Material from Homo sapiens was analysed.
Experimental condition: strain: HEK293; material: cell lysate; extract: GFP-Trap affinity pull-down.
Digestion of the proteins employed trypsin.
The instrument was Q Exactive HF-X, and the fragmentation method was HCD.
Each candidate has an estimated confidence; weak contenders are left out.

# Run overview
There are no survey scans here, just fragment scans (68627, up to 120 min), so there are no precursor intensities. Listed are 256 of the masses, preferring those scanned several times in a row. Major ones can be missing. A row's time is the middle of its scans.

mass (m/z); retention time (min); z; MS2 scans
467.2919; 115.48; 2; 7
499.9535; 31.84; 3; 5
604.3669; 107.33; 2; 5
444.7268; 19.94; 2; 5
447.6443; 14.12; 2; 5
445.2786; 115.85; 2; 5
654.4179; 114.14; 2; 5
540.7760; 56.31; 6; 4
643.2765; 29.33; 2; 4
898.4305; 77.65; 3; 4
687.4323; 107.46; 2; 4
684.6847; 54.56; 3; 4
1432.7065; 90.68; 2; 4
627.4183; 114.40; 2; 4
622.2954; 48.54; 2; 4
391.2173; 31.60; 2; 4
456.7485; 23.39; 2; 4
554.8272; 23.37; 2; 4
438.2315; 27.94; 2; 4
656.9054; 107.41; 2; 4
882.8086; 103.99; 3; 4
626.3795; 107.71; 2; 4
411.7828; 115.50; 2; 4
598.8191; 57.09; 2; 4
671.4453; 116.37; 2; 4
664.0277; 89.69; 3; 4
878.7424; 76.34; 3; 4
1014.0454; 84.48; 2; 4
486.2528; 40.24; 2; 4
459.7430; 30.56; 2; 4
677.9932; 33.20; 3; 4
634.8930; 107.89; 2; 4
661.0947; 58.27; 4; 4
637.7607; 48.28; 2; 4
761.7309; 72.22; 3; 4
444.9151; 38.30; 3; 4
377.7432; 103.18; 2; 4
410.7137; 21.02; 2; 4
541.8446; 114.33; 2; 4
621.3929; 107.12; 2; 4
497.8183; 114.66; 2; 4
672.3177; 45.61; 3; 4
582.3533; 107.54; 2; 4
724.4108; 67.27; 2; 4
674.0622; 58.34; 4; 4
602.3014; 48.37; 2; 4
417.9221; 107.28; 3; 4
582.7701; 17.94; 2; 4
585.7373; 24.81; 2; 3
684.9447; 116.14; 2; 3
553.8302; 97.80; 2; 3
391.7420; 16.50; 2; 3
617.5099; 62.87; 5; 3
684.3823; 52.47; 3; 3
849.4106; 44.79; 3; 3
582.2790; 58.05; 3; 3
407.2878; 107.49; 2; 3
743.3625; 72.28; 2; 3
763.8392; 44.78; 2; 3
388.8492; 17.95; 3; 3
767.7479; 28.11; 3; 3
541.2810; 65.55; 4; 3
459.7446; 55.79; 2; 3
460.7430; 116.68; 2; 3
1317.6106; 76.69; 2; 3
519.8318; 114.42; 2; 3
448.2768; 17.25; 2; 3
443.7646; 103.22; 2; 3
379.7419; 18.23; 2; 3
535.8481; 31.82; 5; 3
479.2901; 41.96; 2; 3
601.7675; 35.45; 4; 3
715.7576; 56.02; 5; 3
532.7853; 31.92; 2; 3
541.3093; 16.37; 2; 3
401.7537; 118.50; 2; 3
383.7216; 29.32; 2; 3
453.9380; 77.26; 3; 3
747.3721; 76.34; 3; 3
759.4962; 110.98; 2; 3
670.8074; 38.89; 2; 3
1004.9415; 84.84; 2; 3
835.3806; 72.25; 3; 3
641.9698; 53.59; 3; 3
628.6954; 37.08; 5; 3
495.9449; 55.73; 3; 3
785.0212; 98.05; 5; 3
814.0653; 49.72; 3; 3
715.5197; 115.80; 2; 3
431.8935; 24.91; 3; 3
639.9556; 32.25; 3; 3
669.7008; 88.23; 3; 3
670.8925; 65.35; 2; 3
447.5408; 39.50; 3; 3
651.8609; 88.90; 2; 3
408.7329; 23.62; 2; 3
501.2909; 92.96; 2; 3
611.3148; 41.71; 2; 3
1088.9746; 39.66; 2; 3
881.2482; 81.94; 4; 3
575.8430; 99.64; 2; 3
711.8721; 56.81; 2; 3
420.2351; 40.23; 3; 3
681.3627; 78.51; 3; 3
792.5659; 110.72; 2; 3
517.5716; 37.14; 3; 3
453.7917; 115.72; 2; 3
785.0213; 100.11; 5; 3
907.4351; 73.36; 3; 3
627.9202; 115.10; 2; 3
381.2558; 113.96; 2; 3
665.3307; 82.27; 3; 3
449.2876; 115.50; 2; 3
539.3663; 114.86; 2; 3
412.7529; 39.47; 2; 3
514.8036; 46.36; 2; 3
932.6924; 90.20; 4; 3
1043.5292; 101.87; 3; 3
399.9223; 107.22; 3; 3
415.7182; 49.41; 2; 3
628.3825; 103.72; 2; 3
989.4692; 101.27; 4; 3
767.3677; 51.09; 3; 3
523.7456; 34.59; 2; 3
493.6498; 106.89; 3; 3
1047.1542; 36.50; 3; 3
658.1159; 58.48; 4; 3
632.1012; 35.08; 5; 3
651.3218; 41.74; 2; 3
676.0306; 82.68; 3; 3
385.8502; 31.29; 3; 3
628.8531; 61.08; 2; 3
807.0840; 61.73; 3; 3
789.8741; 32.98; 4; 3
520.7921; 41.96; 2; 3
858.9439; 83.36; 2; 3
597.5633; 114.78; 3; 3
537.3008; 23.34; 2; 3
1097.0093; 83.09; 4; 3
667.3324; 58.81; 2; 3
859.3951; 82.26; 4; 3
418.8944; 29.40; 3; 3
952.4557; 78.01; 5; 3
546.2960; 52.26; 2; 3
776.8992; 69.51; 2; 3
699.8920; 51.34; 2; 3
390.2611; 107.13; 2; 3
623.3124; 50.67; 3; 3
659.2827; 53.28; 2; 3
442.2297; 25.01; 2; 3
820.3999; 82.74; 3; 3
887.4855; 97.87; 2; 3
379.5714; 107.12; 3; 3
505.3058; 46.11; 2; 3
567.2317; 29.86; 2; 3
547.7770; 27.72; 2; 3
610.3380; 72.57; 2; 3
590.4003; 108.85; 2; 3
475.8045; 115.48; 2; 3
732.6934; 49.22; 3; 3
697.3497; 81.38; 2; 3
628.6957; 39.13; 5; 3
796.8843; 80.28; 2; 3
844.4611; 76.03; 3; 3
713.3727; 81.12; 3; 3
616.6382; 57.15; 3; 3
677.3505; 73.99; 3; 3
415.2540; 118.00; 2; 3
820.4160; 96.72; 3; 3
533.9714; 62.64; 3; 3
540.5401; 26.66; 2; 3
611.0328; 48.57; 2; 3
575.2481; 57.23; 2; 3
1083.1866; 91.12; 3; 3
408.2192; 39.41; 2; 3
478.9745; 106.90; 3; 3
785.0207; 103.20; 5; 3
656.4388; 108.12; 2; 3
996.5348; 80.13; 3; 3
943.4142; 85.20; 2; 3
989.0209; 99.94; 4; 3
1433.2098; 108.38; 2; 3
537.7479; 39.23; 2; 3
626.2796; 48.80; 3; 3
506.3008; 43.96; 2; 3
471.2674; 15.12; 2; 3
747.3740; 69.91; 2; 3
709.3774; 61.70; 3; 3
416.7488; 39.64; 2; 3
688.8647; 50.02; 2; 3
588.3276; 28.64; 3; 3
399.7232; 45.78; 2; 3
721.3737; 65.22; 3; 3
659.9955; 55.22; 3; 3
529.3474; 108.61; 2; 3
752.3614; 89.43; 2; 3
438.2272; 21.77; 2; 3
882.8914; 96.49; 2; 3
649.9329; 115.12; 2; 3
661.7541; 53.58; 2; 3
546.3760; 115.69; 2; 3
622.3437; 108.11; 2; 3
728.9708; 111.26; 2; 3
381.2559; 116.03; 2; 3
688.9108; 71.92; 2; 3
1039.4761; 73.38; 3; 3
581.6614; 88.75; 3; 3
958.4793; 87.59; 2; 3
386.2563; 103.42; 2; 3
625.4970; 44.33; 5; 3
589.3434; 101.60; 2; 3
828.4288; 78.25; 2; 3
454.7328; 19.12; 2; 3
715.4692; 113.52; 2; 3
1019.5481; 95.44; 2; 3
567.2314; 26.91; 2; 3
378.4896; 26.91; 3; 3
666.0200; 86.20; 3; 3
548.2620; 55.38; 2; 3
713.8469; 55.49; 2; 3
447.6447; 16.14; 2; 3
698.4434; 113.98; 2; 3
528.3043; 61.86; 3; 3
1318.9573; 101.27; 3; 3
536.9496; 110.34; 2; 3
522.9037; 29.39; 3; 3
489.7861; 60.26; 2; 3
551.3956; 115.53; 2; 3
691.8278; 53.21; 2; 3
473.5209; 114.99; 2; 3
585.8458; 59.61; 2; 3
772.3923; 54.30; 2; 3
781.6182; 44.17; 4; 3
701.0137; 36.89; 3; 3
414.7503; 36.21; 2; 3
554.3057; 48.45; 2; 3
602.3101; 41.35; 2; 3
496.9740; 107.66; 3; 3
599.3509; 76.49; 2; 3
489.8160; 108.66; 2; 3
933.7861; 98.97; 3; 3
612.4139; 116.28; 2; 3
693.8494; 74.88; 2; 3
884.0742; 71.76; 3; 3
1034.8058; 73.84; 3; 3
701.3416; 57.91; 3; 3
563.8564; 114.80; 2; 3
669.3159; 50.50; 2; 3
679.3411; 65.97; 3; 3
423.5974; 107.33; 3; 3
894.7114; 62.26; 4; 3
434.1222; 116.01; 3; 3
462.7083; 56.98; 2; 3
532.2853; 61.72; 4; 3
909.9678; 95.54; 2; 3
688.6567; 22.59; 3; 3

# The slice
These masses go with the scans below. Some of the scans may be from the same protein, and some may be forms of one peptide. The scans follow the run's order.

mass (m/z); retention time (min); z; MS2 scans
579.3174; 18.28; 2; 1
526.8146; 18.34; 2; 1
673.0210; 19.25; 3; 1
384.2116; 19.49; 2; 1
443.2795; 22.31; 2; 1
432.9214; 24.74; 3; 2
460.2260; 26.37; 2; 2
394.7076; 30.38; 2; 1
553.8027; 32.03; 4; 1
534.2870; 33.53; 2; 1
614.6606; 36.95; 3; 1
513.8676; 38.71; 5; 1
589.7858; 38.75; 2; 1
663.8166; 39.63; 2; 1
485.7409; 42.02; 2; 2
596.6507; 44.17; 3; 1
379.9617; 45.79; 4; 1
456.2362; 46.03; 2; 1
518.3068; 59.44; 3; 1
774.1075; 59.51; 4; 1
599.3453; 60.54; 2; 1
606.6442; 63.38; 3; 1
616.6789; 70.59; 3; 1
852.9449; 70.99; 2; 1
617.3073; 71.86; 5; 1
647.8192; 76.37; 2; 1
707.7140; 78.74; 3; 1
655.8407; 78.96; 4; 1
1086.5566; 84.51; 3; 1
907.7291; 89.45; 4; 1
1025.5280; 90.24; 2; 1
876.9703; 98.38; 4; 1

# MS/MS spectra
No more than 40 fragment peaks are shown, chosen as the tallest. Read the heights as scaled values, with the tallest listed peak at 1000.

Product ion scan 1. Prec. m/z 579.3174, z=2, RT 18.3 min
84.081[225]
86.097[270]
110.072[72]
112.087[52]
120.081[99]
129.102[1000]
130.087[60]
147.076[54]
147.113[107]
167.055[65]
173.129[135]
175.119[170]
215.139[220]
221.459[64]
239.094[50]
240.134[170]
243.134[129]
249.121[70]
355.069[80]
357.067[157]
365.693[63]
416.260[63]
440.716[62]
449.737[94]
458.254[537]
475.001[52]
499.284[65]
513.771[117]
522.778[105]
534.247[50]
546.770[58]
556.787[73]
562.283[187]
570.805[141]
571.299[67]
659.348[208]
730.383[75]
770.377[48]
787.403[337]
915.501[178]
Ions assigned: 84.081 K-NH3 immonium, 86.097 L/I immonium, 112.087 R-NH3 immonium, 175.119 y1, 215.139 a2, 243.134 b2, 416.260 y3, 449.737 y7-NH3++, 458.254 y7++, 499.284 b4, 513.771 y8-H2O++, 522.778 y8++, 570.805 prec-NH3++, 659.348 y5, 770.377 y6-NH3, 787.403 y6, 915.501 y7
Ranking: {"LEKQNEQLR": "99%"}
Protein: SLAIN motif-containing protein 1 (SLAIN1, Q8ND83) (or a close relative)

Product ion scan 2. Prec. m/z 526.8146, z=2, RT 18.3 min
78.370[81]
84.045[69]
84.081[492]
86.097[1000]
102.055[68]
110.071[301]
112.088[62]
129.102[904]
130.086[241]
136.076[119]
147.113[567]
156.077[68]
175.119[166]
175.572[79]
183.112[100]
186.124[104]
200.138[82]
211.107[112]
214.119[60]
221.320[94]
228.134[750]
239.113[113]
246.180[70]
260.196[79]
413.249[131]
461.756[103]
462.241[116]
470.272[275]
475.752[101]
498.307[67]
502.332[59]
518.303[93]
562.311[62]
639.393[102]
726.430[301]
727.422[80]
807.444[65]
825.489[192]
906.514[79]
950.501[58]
Ions assigned: 84.081 K-NH3 immonium, 86.097 L/I immonium, 110.071 H immonium, 129.102 y1-H2O, 130.086 y1-NH3, 147.113 y1, 186.124 internal NV-CO, 200.138 a2, 211.107 b2-NH3, 214.119 internal NV, 228.134 b2, 260.196 y2, 413.249 y7++, 461.756 y8-NH3++, 470.272 y8++, 502.332 y4, 518.303 prec-NH3++, 639.393 y5, 726.430 y6, 825.489 y7, 906.514 b8
Ranking: {"LNVSHNKLK": "99%"}
Protein: Leucine-rich repeat-containing protein 40 (LRRC40, Q9H9A6)

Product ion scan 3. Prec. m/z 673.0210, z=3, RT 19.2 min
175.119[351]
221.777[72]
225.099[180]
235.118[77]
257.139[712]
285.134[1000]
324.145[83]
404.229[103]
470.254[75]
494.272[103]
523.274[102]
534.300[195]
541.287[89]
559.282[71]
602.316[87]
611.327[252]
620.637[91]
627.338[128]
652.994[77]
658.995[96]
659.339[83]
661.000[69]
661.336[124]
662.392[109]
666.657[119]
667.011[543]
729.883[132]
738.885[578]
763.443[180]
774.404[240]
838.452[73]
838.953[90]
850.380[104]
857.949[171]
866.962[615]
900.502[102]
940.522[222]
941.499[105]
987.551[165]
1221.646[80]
Ions assigned: 175.119 y1, 225.099 internal HS, 235.118 internal PH, 257.139 a2, 285.134 b2, 324.145 b3-H2O, 404.229 internal FGKA, 470.254 b4, 494.272 y8++, 523.274 b5-H2O, 534.300 y4, 541.287 b5, 559.282 b11++, 602.316 y10-H2O++, 611.327 y10++, 627.338 y17+++, 662.392 y5, 667.011 prec-H2O+++, 729.883 y13-H2O++, 738.885 y13++, 763.443 y6, 774.404 y14++, 838.452 y15++, 838.953 y15++ isotope, 857.949 y16-H2O++, 866.962 y16++, 900.502 y7, 1221.646 y10
Ranking: {"HFGKAPGTPHSHTKPYVR": "99%"}
Protein: Large ribosomal subunit protein eL18 (RPL18, Q07020)

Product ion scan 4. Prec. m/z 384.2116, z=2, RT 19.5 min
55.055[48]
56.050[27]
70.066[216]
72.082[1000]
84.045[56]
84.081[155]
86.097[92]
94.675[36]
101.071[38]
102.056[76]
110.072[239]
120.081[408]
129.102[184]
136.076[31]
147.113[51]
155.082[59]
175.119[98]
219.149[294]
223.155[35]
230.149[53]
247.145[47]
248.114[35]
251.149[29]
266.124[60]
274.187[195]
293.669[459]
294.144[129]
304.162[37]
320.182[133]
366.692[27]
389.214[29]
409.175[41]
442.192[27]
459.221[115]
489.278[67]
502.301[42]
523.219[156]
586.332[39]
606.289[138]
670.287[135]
Ions assigned: 72.082 V immonium, 86.097 L/I immonium, 101.071 a2, 110.072 H immonium, 175.119 y1, 248.114 b3-H2O, 266.124 b3, 274.187 y2, 320.182 y5++, 389.214 y3, 502.301 y4
Ranking: {"GAHIDVR": "98%"}
Protein: Ankyrin repeat domain-containing protein 17 (ANKRD17, O75179) (or a close relative)

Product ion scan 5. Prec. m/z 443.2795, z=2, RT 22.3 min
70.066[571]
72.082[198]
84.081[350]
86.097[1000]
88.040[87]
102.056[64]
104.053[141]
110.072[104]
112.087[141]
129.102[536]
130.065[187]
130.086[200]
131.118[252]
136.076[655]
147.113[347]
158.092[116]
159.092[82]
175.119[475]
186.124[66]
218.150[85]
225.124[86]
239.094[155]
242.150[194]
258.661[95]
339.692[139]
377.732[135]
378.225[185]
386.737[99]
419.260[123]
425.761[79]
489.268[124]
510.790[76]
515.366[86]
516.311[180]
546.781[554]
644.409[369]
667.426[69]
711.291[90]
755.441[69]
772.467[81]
Ions assigned: 72.082 V immonium, 84.081 K-NH3 immonium, 86.097 L/I immonium, 102.056 E immonium, 112.087 R-NH3 immonium, 129.102 y1-H2O, 130.086 y1-NH3, 147.113 y1, 225.124 b2-NH3, 242.150 b2, 377.732 y6-H2O++, 378.225 y6-NH3++, 386.737 y6++, 515.366 y4, 644.409 y5, 755.441 y6-NH3, 772.467 y6
Ranking: {"LQELVRK": "95%"}
Protein: SLAIN motif-containing protein 1 (SLAIN1, Q8ND83) (or a close relative)

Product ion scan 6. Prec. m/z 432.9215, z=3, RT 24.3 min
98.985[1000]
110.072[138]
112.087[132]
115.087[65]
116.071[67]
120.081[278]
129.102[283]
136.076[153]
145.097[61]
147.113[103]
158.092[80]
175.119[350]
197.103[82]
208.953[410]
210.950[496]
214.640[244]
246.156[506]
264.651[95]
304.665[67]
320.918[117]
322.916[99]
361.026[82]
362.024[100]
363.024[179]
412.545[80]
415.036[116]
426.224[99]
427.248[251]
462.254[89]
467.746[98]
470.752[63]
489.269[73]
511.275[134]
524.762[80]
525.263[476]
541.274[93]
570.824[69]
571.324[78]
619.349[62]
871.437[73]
Ions assigned: 112.087 R-NH3 immonium, 158.092 y1-NH3, 175.119 y1, 264.651 b4++, 304.665 b5-NH3++, 427.248 prec-NH3+++, 511.275 b4-NH3, 570.824 y10++, 571.324 y10++ isotope
Ranking: {"RTNRPPLSLSR": "75%"}
Protein: Large ribosomal subunit protein eL18 (RPL18, Q07020), if the peptide is right

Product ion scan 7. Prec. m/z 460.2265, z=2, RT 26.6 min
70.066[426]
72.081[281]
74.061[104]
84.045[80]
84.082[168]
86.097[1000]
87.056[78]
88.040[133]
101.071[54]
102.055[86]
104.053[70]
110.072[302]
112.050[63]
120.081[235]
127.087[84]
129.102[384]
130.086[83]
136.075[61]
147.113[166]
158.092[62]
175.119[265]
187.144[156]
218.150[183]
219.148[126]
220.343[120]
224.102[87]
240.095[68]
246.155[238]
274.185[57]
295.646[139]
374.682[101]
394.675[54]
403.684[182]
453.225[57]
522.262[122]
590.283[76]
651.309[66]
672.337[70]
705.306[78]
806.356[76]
Ions assigned: 74.061 T immonium, 86.097 L/I immonium, 88.040 D immonium, 104.053 M immonium, 110.072 H immonium, 120.081 F immonium, 158.092 y1-NH3, 175.119 y1, 187.144 a2, 295.646 y4++, 394.675 y6-H2O++, 403.684 y6++, 453.225 y3, 590.283 y4, 705.306 y5, 806.356 y6
Ranking: {"ITDHFMR": "98%"}
Protein: Poly(ADP-ribose) glycohydrolase (PARG, Q86W56)

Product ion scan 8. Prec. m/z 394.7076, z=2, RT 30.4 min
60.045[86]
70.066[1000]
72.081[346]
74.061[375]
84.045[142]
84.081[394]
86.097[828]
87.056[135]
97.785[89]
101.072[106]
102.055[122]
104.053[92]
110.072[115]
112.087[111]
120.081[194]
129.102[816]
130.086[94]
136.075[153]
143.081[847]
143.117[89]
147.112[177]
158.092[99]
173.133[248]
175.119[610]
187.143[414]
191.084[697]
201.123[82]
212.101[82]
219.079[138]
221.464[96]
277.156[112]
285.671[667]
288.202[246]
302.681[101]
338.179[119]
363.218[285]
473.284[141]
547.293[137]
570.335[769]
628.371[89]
Ions assigned: 60.045 a1, 70.066 P immonium, 86.097 L/I immonium, 87.056 N immonium, 104.053 M immonium, 112.087 R-NH3 immonium, 158.092 y1-NH3, 175.119 y1, 191.084 a2, 212.101 internal PN, 219.079 b2, 277.156 y5-NH3++, 285.671 y5++, 473.284 y4, 570.335 y5
Ranking: {"SMPNLAR": "75%"}
Protein: SLAIN motif-containing protein 1 (SLAIN1, Q8ND83), if the peptide is right

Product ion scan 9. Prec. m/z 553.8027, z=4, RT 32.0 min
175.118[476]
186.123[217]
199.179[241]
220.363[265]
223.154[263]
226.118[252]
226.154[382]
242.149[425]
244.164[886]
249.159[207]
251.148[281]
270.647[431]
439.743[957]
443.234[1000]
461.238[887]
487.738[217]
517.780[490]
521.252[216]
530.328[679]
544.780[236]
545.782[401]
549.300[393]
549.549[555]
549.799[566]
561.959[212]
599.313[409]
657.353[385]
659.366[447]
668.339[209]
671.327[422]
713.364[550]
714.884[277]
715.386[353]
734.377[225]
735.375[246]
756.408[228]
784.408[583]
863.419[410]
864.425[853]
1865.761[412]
Ions assigned: 186.123 internal GK, 223.154 internal IH-CO, 226.118 internal QP, 226.154 y2-H2O, 244.164 y2, 251.148 internal IH, 270.647 b5++, 443.234 b4, 461.238 b8++, 517.780 b9++, 530.328 y5, 549.300 prec-H2O++++, 549.549 prec-NH3++++, 549.799 prec-NH3++++ isotope, 599.313 b10++, 659.366 y6, 671.327 b6, 713.364 b12++, 714.884 y12++, 715.386 y12++ isotope, 784.408 b7
Ranking: {"RTGQPMIHIYLDKETGKPK": "99%"}
Protein: RNA-binding protein EWS (EWSR1, Q01844)

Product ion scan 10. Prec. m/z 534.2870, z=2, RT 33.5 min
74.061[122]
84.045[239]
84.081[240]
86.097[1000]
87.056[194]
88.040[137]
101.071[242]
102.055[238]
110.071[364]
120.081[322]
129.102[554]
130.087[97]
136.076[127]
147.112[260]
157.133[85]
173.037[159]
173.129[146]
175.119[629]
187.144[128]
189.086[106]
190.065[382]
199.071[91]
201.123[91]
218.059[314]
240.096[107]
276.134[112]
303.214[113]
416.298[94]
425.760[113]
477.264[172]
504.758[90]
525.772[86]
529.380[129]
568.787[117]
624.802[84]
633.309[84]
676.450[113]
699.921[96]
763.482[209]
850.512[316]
Ions assigned: 84.081 K-NH3 immonium, 86.097 L/I immonium, 87.056 a1, 120.081 F immonium, 175.119 y1, 190.065 a2, 218.059 b2, 303.214 y2, 416.298 y3, 425.760 y7++, 477.264 y8++, 525.772 prec-NH3++, 529.380 y4, 676.450 y5, 763.482 y6, 850.512 y7
Ranking: {"NCSSFLIKR": "99%"}
Protein: Large ribosomal subunit protein eL28 (RPL28, P46779)

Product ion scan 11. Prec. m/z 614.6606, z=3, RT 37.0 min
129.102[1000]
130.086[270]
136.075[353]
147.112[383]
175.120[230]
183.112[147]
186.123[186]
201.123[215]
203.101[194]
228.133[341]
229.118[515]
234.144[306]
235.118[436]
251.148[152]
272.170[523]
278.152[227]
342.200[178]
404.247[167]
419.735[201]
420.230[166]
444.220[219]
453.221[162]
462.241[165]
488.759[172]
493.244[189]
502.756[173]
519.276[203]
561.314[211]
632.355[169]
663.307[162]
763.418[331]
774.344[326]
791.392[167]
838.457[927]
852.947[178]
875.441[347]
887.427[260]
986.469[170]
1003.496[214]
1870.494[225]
Ions assigned: 129.102 y1-H2O, 130.086 y1-NH3, 147.112 y1, 235.118 b2, 278.152 y2, 419.735 y7++, 444.220 b8-H2O++, 453.221 b8++, 462.241 internal PNLH, 502.756 b9++, 561.314 internal PNLHV, 663.307 b6, 791.392 b7, 838.457 y7, 852.947 y15++, 887.427 b8-H2O
Ranking: {"HPELADKNVPNLHVMK": "99%"}
Protein: Small ribosomal subunit protein eS10 (RPS10, P46783) (or a close relative)

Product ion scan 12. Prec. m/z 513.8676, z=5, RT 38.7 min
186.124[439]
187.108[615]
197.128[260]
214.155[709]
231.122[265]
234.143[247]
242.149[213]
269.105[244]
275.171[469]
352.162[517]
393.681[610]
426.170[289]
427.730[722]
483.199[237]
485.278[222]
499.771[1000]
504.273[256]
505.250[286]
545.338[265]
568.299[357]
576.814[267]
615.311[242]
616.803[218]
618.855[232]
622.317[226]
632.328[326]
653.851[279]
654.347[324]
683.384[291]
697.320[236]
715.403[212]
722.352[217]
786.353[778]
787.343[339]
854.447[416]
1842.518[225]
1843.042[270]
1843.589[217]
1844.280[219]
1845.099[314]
Ions assigned: 187.108 a2, 352.162 b3, 427.730 y7++, 483.199 b4, 854.447 y7
Ranking: {"DVHMPKHPELADKNVPNLHVM[Oxidation]K": "60%"}
Protein: Small ribosomal subunit protein eS10 (RPS10, P46783) (or a close relative), if the peptide is right

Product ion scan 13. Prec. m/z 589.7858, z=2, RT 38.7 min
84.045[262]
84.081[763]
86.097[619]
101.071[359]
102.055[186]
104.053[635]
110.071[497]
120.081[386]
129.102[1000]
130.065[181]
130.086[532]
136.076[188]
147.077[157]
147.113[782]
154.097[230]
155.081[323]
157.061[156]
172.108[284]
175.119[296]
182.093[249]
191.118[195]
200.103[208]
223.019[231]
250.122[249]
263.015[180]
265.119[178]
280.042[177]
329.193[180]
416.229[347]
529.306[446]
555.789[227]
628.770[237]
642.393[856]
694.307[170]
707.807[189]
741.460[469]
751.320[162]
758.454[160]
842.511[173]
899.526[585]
Ions assigned: 86.097 L/I immonium, 175.119 y1, 280.042 b2, 329.193 y3, 416.229 y4, 529.306 y5, 642.393 y6, 741.460 y7, 842.511 y8, 899.526 y9
Ranking: {"GC[Cysteinyl]GTVLLSGPR": "90%"}
Protein: Large ribosomal subunit protein eL18 (RPL18, Q07020)

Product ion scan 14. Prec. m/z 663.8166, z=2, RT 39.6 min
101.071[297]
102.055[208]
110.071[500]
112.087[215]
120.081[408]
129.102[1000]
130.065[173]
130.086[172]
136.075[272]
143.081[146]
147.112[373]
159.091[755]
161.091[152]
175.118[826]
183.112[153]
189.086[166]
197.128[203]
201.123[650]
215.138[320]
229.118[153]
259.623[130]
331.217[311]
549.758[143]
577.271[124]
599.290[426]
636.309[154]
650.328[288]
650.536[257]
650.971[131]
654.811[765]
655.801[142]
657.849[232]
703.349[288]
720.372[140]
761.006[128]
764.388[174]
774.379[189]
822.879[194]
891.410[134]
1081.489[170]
Ions assigned: 102.055 a1, 112.087 R-NH3 immonium, 120.081 F immonium, 136.075 Y immonium, 175.118 y1, 201.123 a2, 229.118 b2, 331.217 y2, 549.758 y9++, 599.290 y10++, 654.811 prec-H2O++, 703.349 y5-NH3, 720.372 y5, 774.379 y6-NH3, 1081.489 y9-NH3
Ranking: {"EVCGFAPYERR": "99%"}
Protein: Large ribosomal subunit protein eL36 (RPL36, Q9Y3U8)

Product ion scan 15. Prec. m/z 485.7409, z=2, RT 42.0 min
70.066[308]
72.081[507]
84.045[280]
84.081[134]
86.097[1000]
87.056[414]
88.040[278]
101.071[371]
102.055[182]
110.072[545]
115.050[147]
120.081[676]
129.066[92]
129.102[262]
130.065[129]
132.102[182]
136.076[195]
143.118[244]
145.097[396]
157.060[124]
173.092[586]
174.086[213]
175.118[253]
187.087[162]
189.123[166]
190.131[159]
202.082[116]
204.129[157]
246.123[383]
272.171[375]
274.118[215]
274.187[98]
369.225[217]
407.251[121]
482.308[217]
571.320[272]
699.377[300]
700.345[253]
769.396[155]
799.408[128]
Ions assigned: 86.097 L/I immonium, 87.056 a1, 120.081 F immonium, 132.102 y1, 136.076 Y immonium, 174.086 a2, 189.123 y2, 202.082 b2, 769.396 y6
Ranking: {"NSFRYNGL": "30%"}
Protein: Large ribosomal subunit protein eL28 (RPL28, P46779), if the peptide is right

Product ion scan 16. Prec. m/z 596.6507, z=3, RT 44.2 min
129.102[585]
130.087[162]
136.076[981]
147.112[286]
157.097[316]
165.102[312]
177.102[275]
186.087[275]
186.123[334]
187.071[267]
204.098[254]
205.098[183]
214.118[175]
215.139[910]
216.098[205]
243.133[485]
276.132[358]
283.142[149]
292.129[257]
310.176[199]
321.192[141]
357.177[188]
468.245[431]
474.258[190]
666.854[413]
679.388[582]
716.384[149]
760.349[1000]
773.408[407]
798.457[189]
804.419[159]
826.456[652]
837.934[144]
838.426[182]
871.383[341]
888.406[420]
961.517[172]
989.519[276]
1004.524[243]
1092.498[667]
Ions assigned: 129.102 y1-H2O, 130.087 y1-NH3, 147.112 y1, 215.139 a2, 243.133 b2, 357.177 b3, 474.258 y4, 666.854 y12++, 716.384 y13++, 773.408 y14++, 837.934 y15++, 1004.524 y9
Ranking: {"LENVSQLSLDKSPTEK": "99%"}
Protein: Poly(ADP-ribose) glycohydrolase (PARG, Q86W56)

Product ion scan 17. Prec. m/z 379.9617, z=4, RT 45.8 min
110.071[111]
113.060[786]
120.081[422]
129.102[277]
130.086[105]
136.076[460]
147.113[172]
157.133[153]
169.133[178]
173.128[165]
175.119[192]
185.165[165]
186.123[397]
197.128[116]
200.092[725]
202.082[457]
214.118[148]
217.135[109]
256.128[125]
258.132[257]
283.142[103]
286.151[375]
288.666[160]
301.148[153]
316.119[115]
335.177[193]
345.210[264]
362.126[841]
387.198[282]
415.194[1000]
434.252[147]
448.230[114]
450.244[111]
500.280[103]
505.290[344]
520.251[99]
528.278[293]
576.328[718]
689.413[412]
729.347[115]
Ions assigned: 129.102 y1-H2O, 130.086 y1-NH3, 147.113 y1, 256.128 b4-NH3++, 283.142 internal SNV-H2O, 286.151 b2, 288.666 y5++, 301.148 internal SNV, 345.210 y6++, 387.198 a3, 415.194 b3, 434.252 y3, 500.280 a4, 505.290 y4, 528.278 b4, 576.328 y5, 689.413 y6, 729.347 b6
Ranking: {"REELSNVLAAMRK": "99%"}
Protein: Large ribosomal subunit protein eL36 (RPL36, Q9Y3U8)

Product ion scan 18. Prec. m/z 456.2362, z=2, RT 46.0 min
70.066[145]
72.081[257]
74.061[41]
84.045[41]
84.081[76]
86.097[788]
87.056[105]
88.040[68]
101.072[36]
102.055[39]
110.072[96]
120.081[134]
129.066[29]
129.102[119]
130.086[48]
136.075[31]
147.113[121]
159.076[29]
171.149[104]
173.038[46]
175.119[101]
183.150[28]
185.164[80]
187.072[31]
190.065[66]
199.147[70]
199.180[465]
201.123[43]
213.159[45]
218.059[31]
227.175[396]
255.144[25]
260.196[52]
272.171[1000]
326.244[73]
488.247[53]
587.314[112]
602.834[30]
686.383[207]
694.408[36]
Against scan 10, the neutral mass is about 156.10 Da lighter. Recurring here: scan 10's b2. Moved by the same mass: that scan's y2 to 147.113 (y1 here), y3 to 260.196 (y2 here), y7 to 694.408 (y6 here).
Ions assigned: 84.081 K-NH3 immonium, 86.097 L/I immonium, 87.056 a1, 120.081 F immonium, 129.102 y1-H2O, 130.086 y1-NH3, 147.113 y1, 190.065 a2, 218.059 b2, 260.196 y2, 694.408 y6
Ranking: {"NCSSFLIK": "90%"}
Protein: Large ribosomal subunit protein eL28 (RPL28, P46779)

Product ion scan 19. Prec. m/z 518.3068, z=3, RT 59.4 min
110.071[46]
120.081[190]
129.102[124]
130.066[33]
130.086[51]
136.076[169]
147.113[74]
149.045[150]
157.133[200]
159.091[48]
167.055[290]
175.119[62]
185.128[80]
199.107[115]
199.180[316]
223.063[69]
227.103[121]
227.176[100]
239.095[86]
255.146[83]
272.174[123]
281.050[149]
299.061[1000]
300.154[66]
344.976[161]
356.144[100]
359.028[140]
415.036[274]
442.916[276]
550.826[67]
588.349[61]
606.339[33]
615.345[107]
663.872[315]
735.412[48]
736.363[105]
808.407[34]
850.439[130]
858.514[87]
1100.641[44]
Ions assigned: 129.102 y1-H2O, 130.086 y1-NH3, 147.113 y1, 199.180 a2, 227.176 b2, 356.144 internal PEE, 442.916 y11+++, 550.826 y9++, 606.339 y10-H2O++, 615.345 y10++, 663.872 y11++, 858.514 y7, 1100.641 y9
Ranking: {"ILPEEITNLRNLK": "90%"}
Protein: Leucine-rich repeat-containing protein 40 (LRRC40, Q9H9A6)

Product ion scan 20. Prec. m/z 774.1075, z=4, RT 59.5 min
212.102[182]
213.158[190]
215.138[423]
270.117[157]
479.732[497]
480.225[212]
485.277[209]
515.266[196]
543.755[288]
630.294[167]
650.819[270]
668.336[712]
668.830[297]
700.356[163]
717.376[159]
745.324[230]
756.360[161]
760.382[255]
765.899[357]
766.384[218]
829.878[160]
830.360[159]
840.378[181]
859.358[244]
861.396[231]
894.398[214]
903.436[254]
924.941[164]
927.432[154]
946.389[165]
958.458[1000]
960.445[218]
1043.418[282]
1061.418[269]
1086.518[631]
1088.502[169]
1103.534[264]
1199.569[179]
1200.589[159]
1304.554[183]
Ions assigned: 213.158 internal IV, 215.138 internal TI, 479.732 y9++, 515.266 b4, 543.755 y11++, 630.294 b5, 650.819 y13++, 700.356 y14++, 745.324 b6, 859.358 b8, 861.396 y8, 946.389 b9, 958.458 y9, 1043.418 b10-H2O, 1061.418 b10, 1086.518 y11, 1199.569 y12
Ranking: {"MRVQDDGGSDQNYDIVTIGAPAAHCQGFK": "90%"}
Protein: Inositol polyphosphate-4-phosphatase type I A (INPP4A, Q96PE3)

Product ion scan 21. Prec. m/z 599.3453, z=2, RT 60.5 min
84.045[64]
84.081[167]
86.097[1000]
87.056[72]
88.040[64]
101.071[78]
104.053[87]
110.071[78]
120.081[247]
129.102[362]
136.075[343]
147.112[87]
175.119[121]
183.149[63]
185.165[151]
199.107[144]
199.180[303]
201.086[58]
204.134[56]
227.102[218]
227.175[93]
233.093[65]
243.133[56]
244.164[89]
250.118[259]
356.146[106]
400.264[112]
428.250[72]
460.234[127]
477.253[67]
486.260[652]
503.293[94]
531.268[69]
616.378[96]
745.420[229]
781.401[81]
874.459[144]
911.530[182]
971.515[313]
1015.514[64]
Compared with scan 19, the neutral mass is about 355.22 Da lighter. Recurring here: scan 19's b2. Moved by the same mass, divided by the ion's charge: that scan's y7 to 503.293 (y4 here), y9 to 745.420 (y6 here), y11++ to 486.260 (y8++ here).
Ions assigned: 84.045 E-H2O immonium, 86.097 L/I immonium, 87.056 N immonium, 175.119 y1, 199.107 internal PE-CO, 199.180 a2, 227.102 internal PE, 227.175 b2, 243.133 internal EI, 356.146 internal PEE, 477.253 y8-H2O++, 486.260 y8++, 503.293 y4, 616.378 y5, 745.420 y6, 874.459 y7, 971.515 y8
Ranking: {"ILPEEITNLR": "99%"}
Protein: Leucine-rich repeat-containing protein 40 (LRRC40, Q9H9A6)

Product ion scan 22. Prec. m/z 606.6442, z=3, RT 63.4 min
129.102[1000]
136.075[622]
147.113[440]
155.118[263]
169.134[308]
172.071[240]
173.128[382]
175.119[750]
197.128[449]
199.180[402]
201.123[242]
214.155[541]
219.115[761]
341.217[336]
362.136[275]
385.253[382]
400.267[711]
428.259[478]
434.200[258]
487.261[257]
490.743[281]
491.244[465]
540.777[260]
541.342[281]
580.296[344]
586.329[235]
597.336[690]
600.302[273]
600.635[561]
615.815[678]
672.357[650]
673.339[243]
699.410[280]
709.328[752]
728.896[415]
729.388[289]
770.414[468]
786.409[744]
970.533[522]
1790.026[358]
Ions assigned: 136.075 Y immonium, 175.119 y1, 219.115 a2, 362.136 b3, 385.253 y3, 580.296 y10++, 600.635 prec-H2O+++, 615.815 y11++, 672.357 y12++, 728.896 y13++, 786.409 y14++
Ranking: {"M[Oxidation]VDILAGPDAYRDLPR": "90%"}
Protein: Mitochondrial tRNA methylthiotransferase CDK5RAP1 (CDK5RAP1, Q96SZ6)

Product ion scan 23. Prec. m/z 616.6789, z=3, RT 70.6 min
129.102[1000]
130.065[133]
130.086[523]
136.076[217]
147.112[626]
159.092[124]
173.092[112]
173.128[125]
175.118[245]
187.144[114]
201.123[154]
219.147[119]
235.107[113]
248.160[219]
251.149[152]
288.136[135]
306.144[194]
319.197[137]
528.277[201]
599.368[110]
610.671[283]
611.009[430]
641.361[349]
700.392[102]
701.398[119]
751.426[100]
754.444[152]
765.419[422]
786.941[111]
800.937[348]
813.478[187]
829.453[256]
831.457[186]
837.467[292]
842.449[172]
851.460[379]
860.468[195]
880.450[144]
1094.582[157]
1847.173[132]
Ions assigned: 129.102 y1-H2O, 130.086 y1-NH3, 147.112 y1, 173.092 internal AT, 248.160 y2, 319.197 y3, 528.277 b4, 610.671 prec-H2O+++, 611.009 prec-H2O+++ isotope, 641.361 b5, 754.444 b6, 765.419 b12++, 800.937 b13++, 842.449 b14-H2O++, 851.460 b14++, 880.450 y7, 1094.582 y9
Ranking: {"RLEELITIFREEATK": "99%"}
Protein: Mitochondrial tRNA methylthiotransferase CDK5RAP1 (CDK5RAP1, Q96SZ6)

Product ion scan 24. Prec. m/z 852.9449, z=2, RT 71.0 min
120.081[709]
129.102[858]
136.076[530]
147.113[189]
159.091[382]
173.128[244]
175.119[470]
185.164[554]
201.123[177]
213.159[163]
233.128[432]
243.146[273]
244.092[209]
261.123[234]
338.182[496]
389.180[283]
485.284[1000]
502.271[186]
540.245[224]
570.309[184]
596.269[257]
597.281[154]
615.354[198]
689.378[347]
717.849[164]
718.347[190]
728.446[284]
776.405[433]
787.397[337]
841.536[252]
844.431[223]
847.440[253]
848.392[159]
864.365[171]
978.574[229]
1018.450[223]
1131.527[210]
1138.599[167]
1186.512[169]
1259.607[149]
Ions assigned: 175.119 y1, 502.271 y4, 596.269 b5, 615.354 y5, 728.446 y6, 841.536 y7, 844.431 prec-NH3++, 864.365 b7, 978.574 y8
Ranking: {"[Gln->pyro-Glu]-QQINEMHLLIQQAR": "99%"}
Protein: Exosome complex component 10 (EXOSC10, Q01780)

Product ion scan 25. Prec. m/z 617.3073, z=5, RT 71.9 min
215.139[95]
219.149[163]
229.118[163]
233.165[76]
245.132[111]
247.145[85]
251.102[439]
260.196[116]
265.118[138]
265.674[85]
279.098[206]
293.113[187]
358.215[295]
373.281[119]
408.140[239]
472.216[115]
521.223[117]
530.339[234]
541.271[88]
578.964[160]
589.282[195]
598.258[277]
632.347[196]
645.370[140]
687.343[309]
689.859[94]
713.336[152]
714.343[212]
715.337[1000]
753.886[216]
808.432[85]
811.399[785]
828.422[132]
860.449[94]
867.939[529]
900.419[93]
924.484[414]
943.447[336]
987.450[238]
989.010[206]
Ions assigned: nothing assigned
Ranking: no confident match

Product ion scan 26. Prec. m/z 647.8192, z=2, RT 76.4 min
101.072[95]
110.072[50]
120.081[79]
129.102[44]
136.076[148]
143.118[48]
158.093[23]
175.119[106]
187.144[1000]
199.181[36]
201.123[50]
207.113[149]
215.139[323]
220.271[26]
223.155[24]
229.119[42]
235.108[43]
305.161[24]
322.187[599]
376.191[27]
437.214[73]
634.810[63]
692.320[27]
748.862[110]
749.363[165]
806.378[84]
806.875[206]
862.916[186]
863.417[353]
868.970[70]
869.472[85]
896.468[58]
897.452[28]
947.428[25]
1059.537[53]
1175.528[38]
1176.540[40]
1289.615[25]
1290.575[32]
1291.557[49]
Ions assigned: nothing assigned
Ranking: unidentified

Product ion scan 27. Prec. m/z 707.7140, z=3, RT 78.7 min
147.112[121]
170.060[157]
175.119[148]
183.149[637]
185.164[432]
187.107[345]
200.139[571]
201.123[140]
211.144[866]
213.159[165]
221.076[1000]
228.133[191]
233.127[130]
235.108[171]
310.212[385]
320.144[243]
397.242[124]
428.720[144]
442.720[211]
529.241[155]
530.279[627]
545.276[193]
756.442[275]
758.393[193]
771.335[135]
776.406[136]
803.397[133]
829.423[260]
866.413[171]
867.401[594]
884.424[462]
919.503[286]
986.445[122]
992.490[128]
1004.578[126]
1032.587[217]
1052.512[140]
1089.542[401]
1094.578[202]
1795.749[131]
Ions assigned: 175.119 y1, 545.276 y9++, 756.442 b6, 758.393 y6, 829.423 y7, 919.503 b7, 992.490 y8, 1032.587 b8, 1089.542 y9
Ranking: {"RFLLPEYLPYAGIFHER": "90%"}
Protein: Activating molecule in BECN1-regulated autophagy protein 1 (AMBRA1, Q9C0C7)

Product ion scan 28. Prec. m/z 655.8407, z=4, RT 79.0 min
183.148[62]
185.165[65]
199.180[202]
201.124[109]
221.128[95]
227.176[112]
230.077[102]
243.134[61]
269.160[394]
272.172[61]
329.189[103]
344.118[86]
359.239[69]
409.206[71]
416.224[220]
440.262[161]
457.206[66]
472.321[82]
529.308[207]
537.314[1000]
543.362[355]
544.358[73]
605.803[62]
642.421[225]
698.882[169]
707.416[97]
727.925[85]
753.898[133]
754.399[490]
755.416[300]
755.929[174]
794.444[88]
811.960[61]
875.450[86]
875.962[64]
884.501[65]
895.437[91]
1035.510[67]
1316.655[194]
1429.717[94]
Ions assigned: 199.180 a2, 227.176 b2, 272.172 y2, 329.189 y3, 416.224 y4, 529.308 y5, 884.501 b8-H2O, 895.437 y17++
Ranking: {"ILTFDQLALDSPKGC[Cysteinyl]GTVLLSGPR": "30%"}
Protein: Large ribosomal subunit protein eL18 (RPL18, Q07020), if the peptide is right

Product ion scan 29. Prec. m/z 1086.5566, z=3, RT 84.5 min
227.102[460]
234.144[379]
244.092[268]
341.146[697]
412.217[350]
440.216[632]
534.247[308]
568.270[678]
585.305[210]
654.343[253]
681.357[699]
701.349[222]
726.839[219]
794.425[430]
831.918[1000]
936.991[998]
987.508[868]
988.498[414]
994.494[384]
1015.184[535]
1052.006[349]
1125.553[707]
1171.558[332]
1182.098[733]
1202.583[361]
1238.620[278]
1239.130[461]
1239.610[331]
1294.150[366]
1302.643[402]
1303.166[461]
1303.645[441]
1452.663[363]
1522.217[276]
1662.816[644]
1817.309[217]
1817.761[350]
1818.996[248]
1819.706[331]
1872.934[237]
Ions assigned: 227.102 internal PE, 234.144 y2, 244.092 internal EN, 534.247 y5, 568.270 internal PENVQ, 654.343 b6, 726.839 y13++, 831.918 y15++, 936.991 y17++, 987.508 y9, 994.494 y18++, 1052.006 y19++, 1125.553 y20++, 1182.098 y21++, 1202.583 y11, 1238.620 y22++, 1239.130 y22++ isotope, 1294.150 y23-NH3++, 1302.643 y23++, 1452.663 y13, 1662.816 y15, 1872.934 y17
Ranking: {"ITPENVQIIFDDPLPISYSQPEKVNGESK": "90%"}
Protein: Ankyrin repeat domain-containing protein 17 (ANKRD17, O75179)

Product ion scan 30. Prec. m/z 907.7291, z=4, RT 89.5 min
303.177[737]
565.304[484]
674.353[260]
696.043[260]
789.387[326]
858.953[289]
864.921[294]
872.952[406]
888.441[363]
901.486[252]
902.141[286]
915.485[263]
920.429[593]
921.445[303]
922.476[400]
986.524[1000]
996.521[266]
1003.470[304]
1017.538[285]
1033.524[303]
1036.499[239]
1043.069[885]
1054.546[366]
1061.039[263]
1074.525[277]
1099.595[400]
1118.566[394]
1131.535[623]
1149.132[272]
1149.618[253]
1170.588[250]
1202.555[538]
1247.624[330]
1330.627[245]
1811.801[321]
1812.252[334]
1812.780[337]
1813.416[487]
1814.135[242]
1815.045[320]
Ions assigned: 674.353 y6, 789.387 y7, 872.952 b17++, 888.441 y8, 922.476 b18++, 986.524 b19++, 1003.470 y9, 1043.069 b20++, 1074.525 y10, 1099.595 b21++, 1131.535 y11, 1149.132 b22++, 1149.618 b11-NH3, 1202.555 y12, 1330.627 y13
Ranking: {"KGNTPLWLAANGGHLDVVQLLVQAGADVDAADNRK isolated at M+1": "90%"}
Protein: Ankyrin repeat domain-containing protein 17 (ANKRD17, O75179)

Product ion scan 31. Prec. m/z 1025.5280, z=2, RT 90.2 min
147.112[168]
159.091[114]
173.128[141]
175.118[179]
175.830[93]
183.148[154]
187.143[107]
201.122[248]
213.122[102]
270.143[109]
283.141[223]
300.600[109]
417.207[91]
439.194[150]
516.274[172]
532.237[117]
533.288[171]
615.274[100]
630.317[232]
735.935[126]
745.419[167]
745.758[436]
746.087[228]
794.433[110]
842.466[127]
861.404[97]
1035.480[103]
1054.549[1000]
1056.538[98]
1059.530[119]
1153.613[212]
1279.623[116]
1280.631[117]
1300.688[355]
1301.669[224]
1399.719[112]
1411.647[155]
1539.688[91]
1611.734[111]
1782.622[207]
Ions assigned: 147.112 y1, 173.128 a2, 201.122 b2, 270.143 b3-H2O, 417.207 b4-H2O, 516.274 y5, 630.317 y6, 842.466 y8, 1054.549 y10, 1153.613 y11, 1300.688 y12
Ranking: {"SLSFSEVFVPDLVNGPTNK": "90%"}
Protein: Exonuclease 1 (EXO1, Q9UQ84)

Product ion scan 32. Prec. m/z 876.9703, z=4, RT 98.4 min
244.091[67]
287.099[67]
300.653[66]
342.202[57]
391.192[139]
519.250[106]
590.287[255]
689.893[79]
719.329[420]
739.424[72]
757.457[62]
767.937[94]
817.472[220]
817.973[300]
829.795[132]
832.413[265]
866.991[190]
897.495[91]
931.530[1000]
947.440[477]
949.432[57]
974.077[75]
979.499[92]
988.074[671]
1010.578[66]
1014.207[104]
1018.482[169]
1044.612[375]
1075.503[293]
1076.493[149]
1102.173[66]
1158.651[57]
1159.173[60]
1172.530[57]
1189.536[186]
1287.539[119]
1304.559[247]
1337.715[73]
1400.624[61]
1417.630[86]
Ions assigned: 244.091 internal GAD, 287.099 internal DNG, 342.202 internal VEI, 391.192 y3, 519.250 y4, 590.287 y5, 689.893 b14++, 719.329 y6, 739.424 b15++, 757.457 b7, 767.937 b16++, 817.472 b17++, 817.973 b17++ isotope, 829.795 b25+++, 832.413 y7, 931.530 b19++, 947.440 y8, 988.074 b20++, 1018.482 y9, 1044.612 b21++, 1075.503 y10, 1189.536 y11, 1287.539 y12-NH3, 1304.559 y12, 1400.624 y13-NH3
Ranking: {"KGFTPLILAATAGHVGVVEILLDNGADIEAQSER": "99%"}
Protein: Ankyrin repeat domain-containing protein 17 (ANKRD17, O75179)

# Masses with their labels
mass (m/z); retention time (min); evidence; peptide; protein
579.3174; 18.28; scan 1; LEKQNEQLR; SLAIN1 (or a close relative)
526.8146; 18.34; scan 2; LNVSHNKLK; LRRC40
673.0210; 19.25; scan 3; HFGKAPGTPHSHTKPYVR; RPL18
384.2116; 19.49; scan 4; GAHIDVR; ANKRD17 (or a close relative)
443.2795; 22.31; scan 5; LQELVRK; SLAIN1 (or a close relative)
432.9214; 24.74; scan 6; RTNRPPLSLSR (uncertain); RPL18, if the peptide is right
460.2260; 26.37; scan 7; ITDHFMR; PARG
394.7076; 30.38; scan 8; SMPNLAR (uncertain); SLAIN1, if the peptide is right
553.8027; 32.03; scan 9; RTGQPMIHIYLDKETGKPK; EWSR1
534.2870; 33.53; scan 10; NCSSFLIKR; RPL28
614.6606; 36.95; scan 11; HPELADKNVPNLHVMK; RPS10 (or a close relative)
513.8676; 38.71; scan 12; DVHMPKHPELADKNVPNLHVM[Oxidation]K (uncertain); RPS10 (or a close relative), if the peptide is right
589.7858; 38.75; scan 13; GC[Cysteinyl]GTVLLSGPR; RPL18
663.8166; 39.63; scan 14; EVCGFAPYERR; RPL36
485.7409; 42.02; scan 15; NSFRYNGL (only a guess); RPL28, if the peptide is right
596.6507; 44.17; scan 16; LENVSQLSLDKSPTEK; PARG
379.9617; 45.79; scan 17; REELSNVLAAMRK; RPL36
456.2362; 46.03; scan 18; NCSSFLIK; RPL28
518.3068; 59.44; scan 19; ILPEEITNLRNLK; LRRC40
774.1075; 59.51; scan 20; MRVQDDGGSDQNYDIVTIGAPAAHCQGFK; INPP4A
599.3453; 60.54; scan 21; ILPEEITNLR; LRRC40
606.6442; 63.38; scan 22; M[Oxidation]VDILAGPDAYRDLPR; CDK5RAP1
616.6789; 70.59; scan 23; RLEELITIFREEATK; CDK5RAP1
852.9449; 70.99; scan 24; [Gln->pyro-Glu]-QQINEMHLLIQQAR; EXOSC10
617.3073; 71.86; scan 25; unknown; -
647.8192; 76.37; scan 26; unknown; -
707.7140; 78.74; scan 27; RFLLPEYLPYAGIFHER; AMBRA1
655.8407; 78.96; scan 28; ILTFDQLALDSPKGC[Cysteinyl]GTVLLSGPR (only a guess); RPL18, if the peptide is right
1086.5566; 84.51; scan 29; ITPENVQIIFDDPLPISYSQPEKVNGESK; ANKRD17
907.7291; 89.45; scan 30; KGNTPLWLAANGGHLDVVQLLVQAGADVDAADNRK isolated at M+1; ANKRD17
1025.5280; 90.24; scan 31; SLSFSEVFVPDLVNGPTNK; EXO1
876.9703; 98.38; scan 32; KGFTPLILAATAGHVGVVEILLDNGADIEAQSER; ANKRD17

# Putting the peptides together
- Scans 1 and 5: 2 peptides of SLAIN motif-containing protein 1 (SLAIN1, Q8ND83). These scans cover residues 32-47 of its 568 residues. Each could also come from a close relative. Scan 8 may belong here too.
- Scans 2, 19 and 21: 3 peptides of Leucine-rich repeat-containing protein 40 (LRRC40, Q9H9A6). These scans cover residues 133-154 of its 602 residues.
- Scans 3 and 13: 2 peptides of Large ribosomal subunit protein eL18 (RPL18, Q07020). These scans cover residues 133-143 and 151-168 of its 188 residues. Scans 6 and 28 may belong here too.
- Scans 4, 29, 30 and 32: 4 peptides of Ankyrin repeat domain-containing protein 17 (ANKRD17, O75179). These scans cover residues 1115-1148, 1343-1349, 1352-1386 and 1576-1604 of its 2603 residues. 1 of the peptides could also come from a close relative.
- Scans 7 and 16: 2 peptides of Poly(ADP-ribose) glycohydrolase (PARG, Q86W56). These scans cover residues 126-141 and 410-416 of its 976 residues.
- Scans 10 and 18: 2 peptides of Large ribosomal subunit protein eL28 (RPL28, P46779). These scans cover residues 12-20 of its 137 residues. Scan 15 may belong here too.
- Scans 14 and 17: 2 peptides of Large ribosomal subunit protein eL36 (RPL36, Q9Y3U8). These scans cover residues 46-56 and 87-99 of its 105 residues.
- Scans 22 and 23: 2 peptides of Mitochondrial tRNA methylthiotransferase CDK5RAP1 (CDK5RAP1, Q96SZ6). These scans cover residues 198-213 and 498-512 of its 601 residues.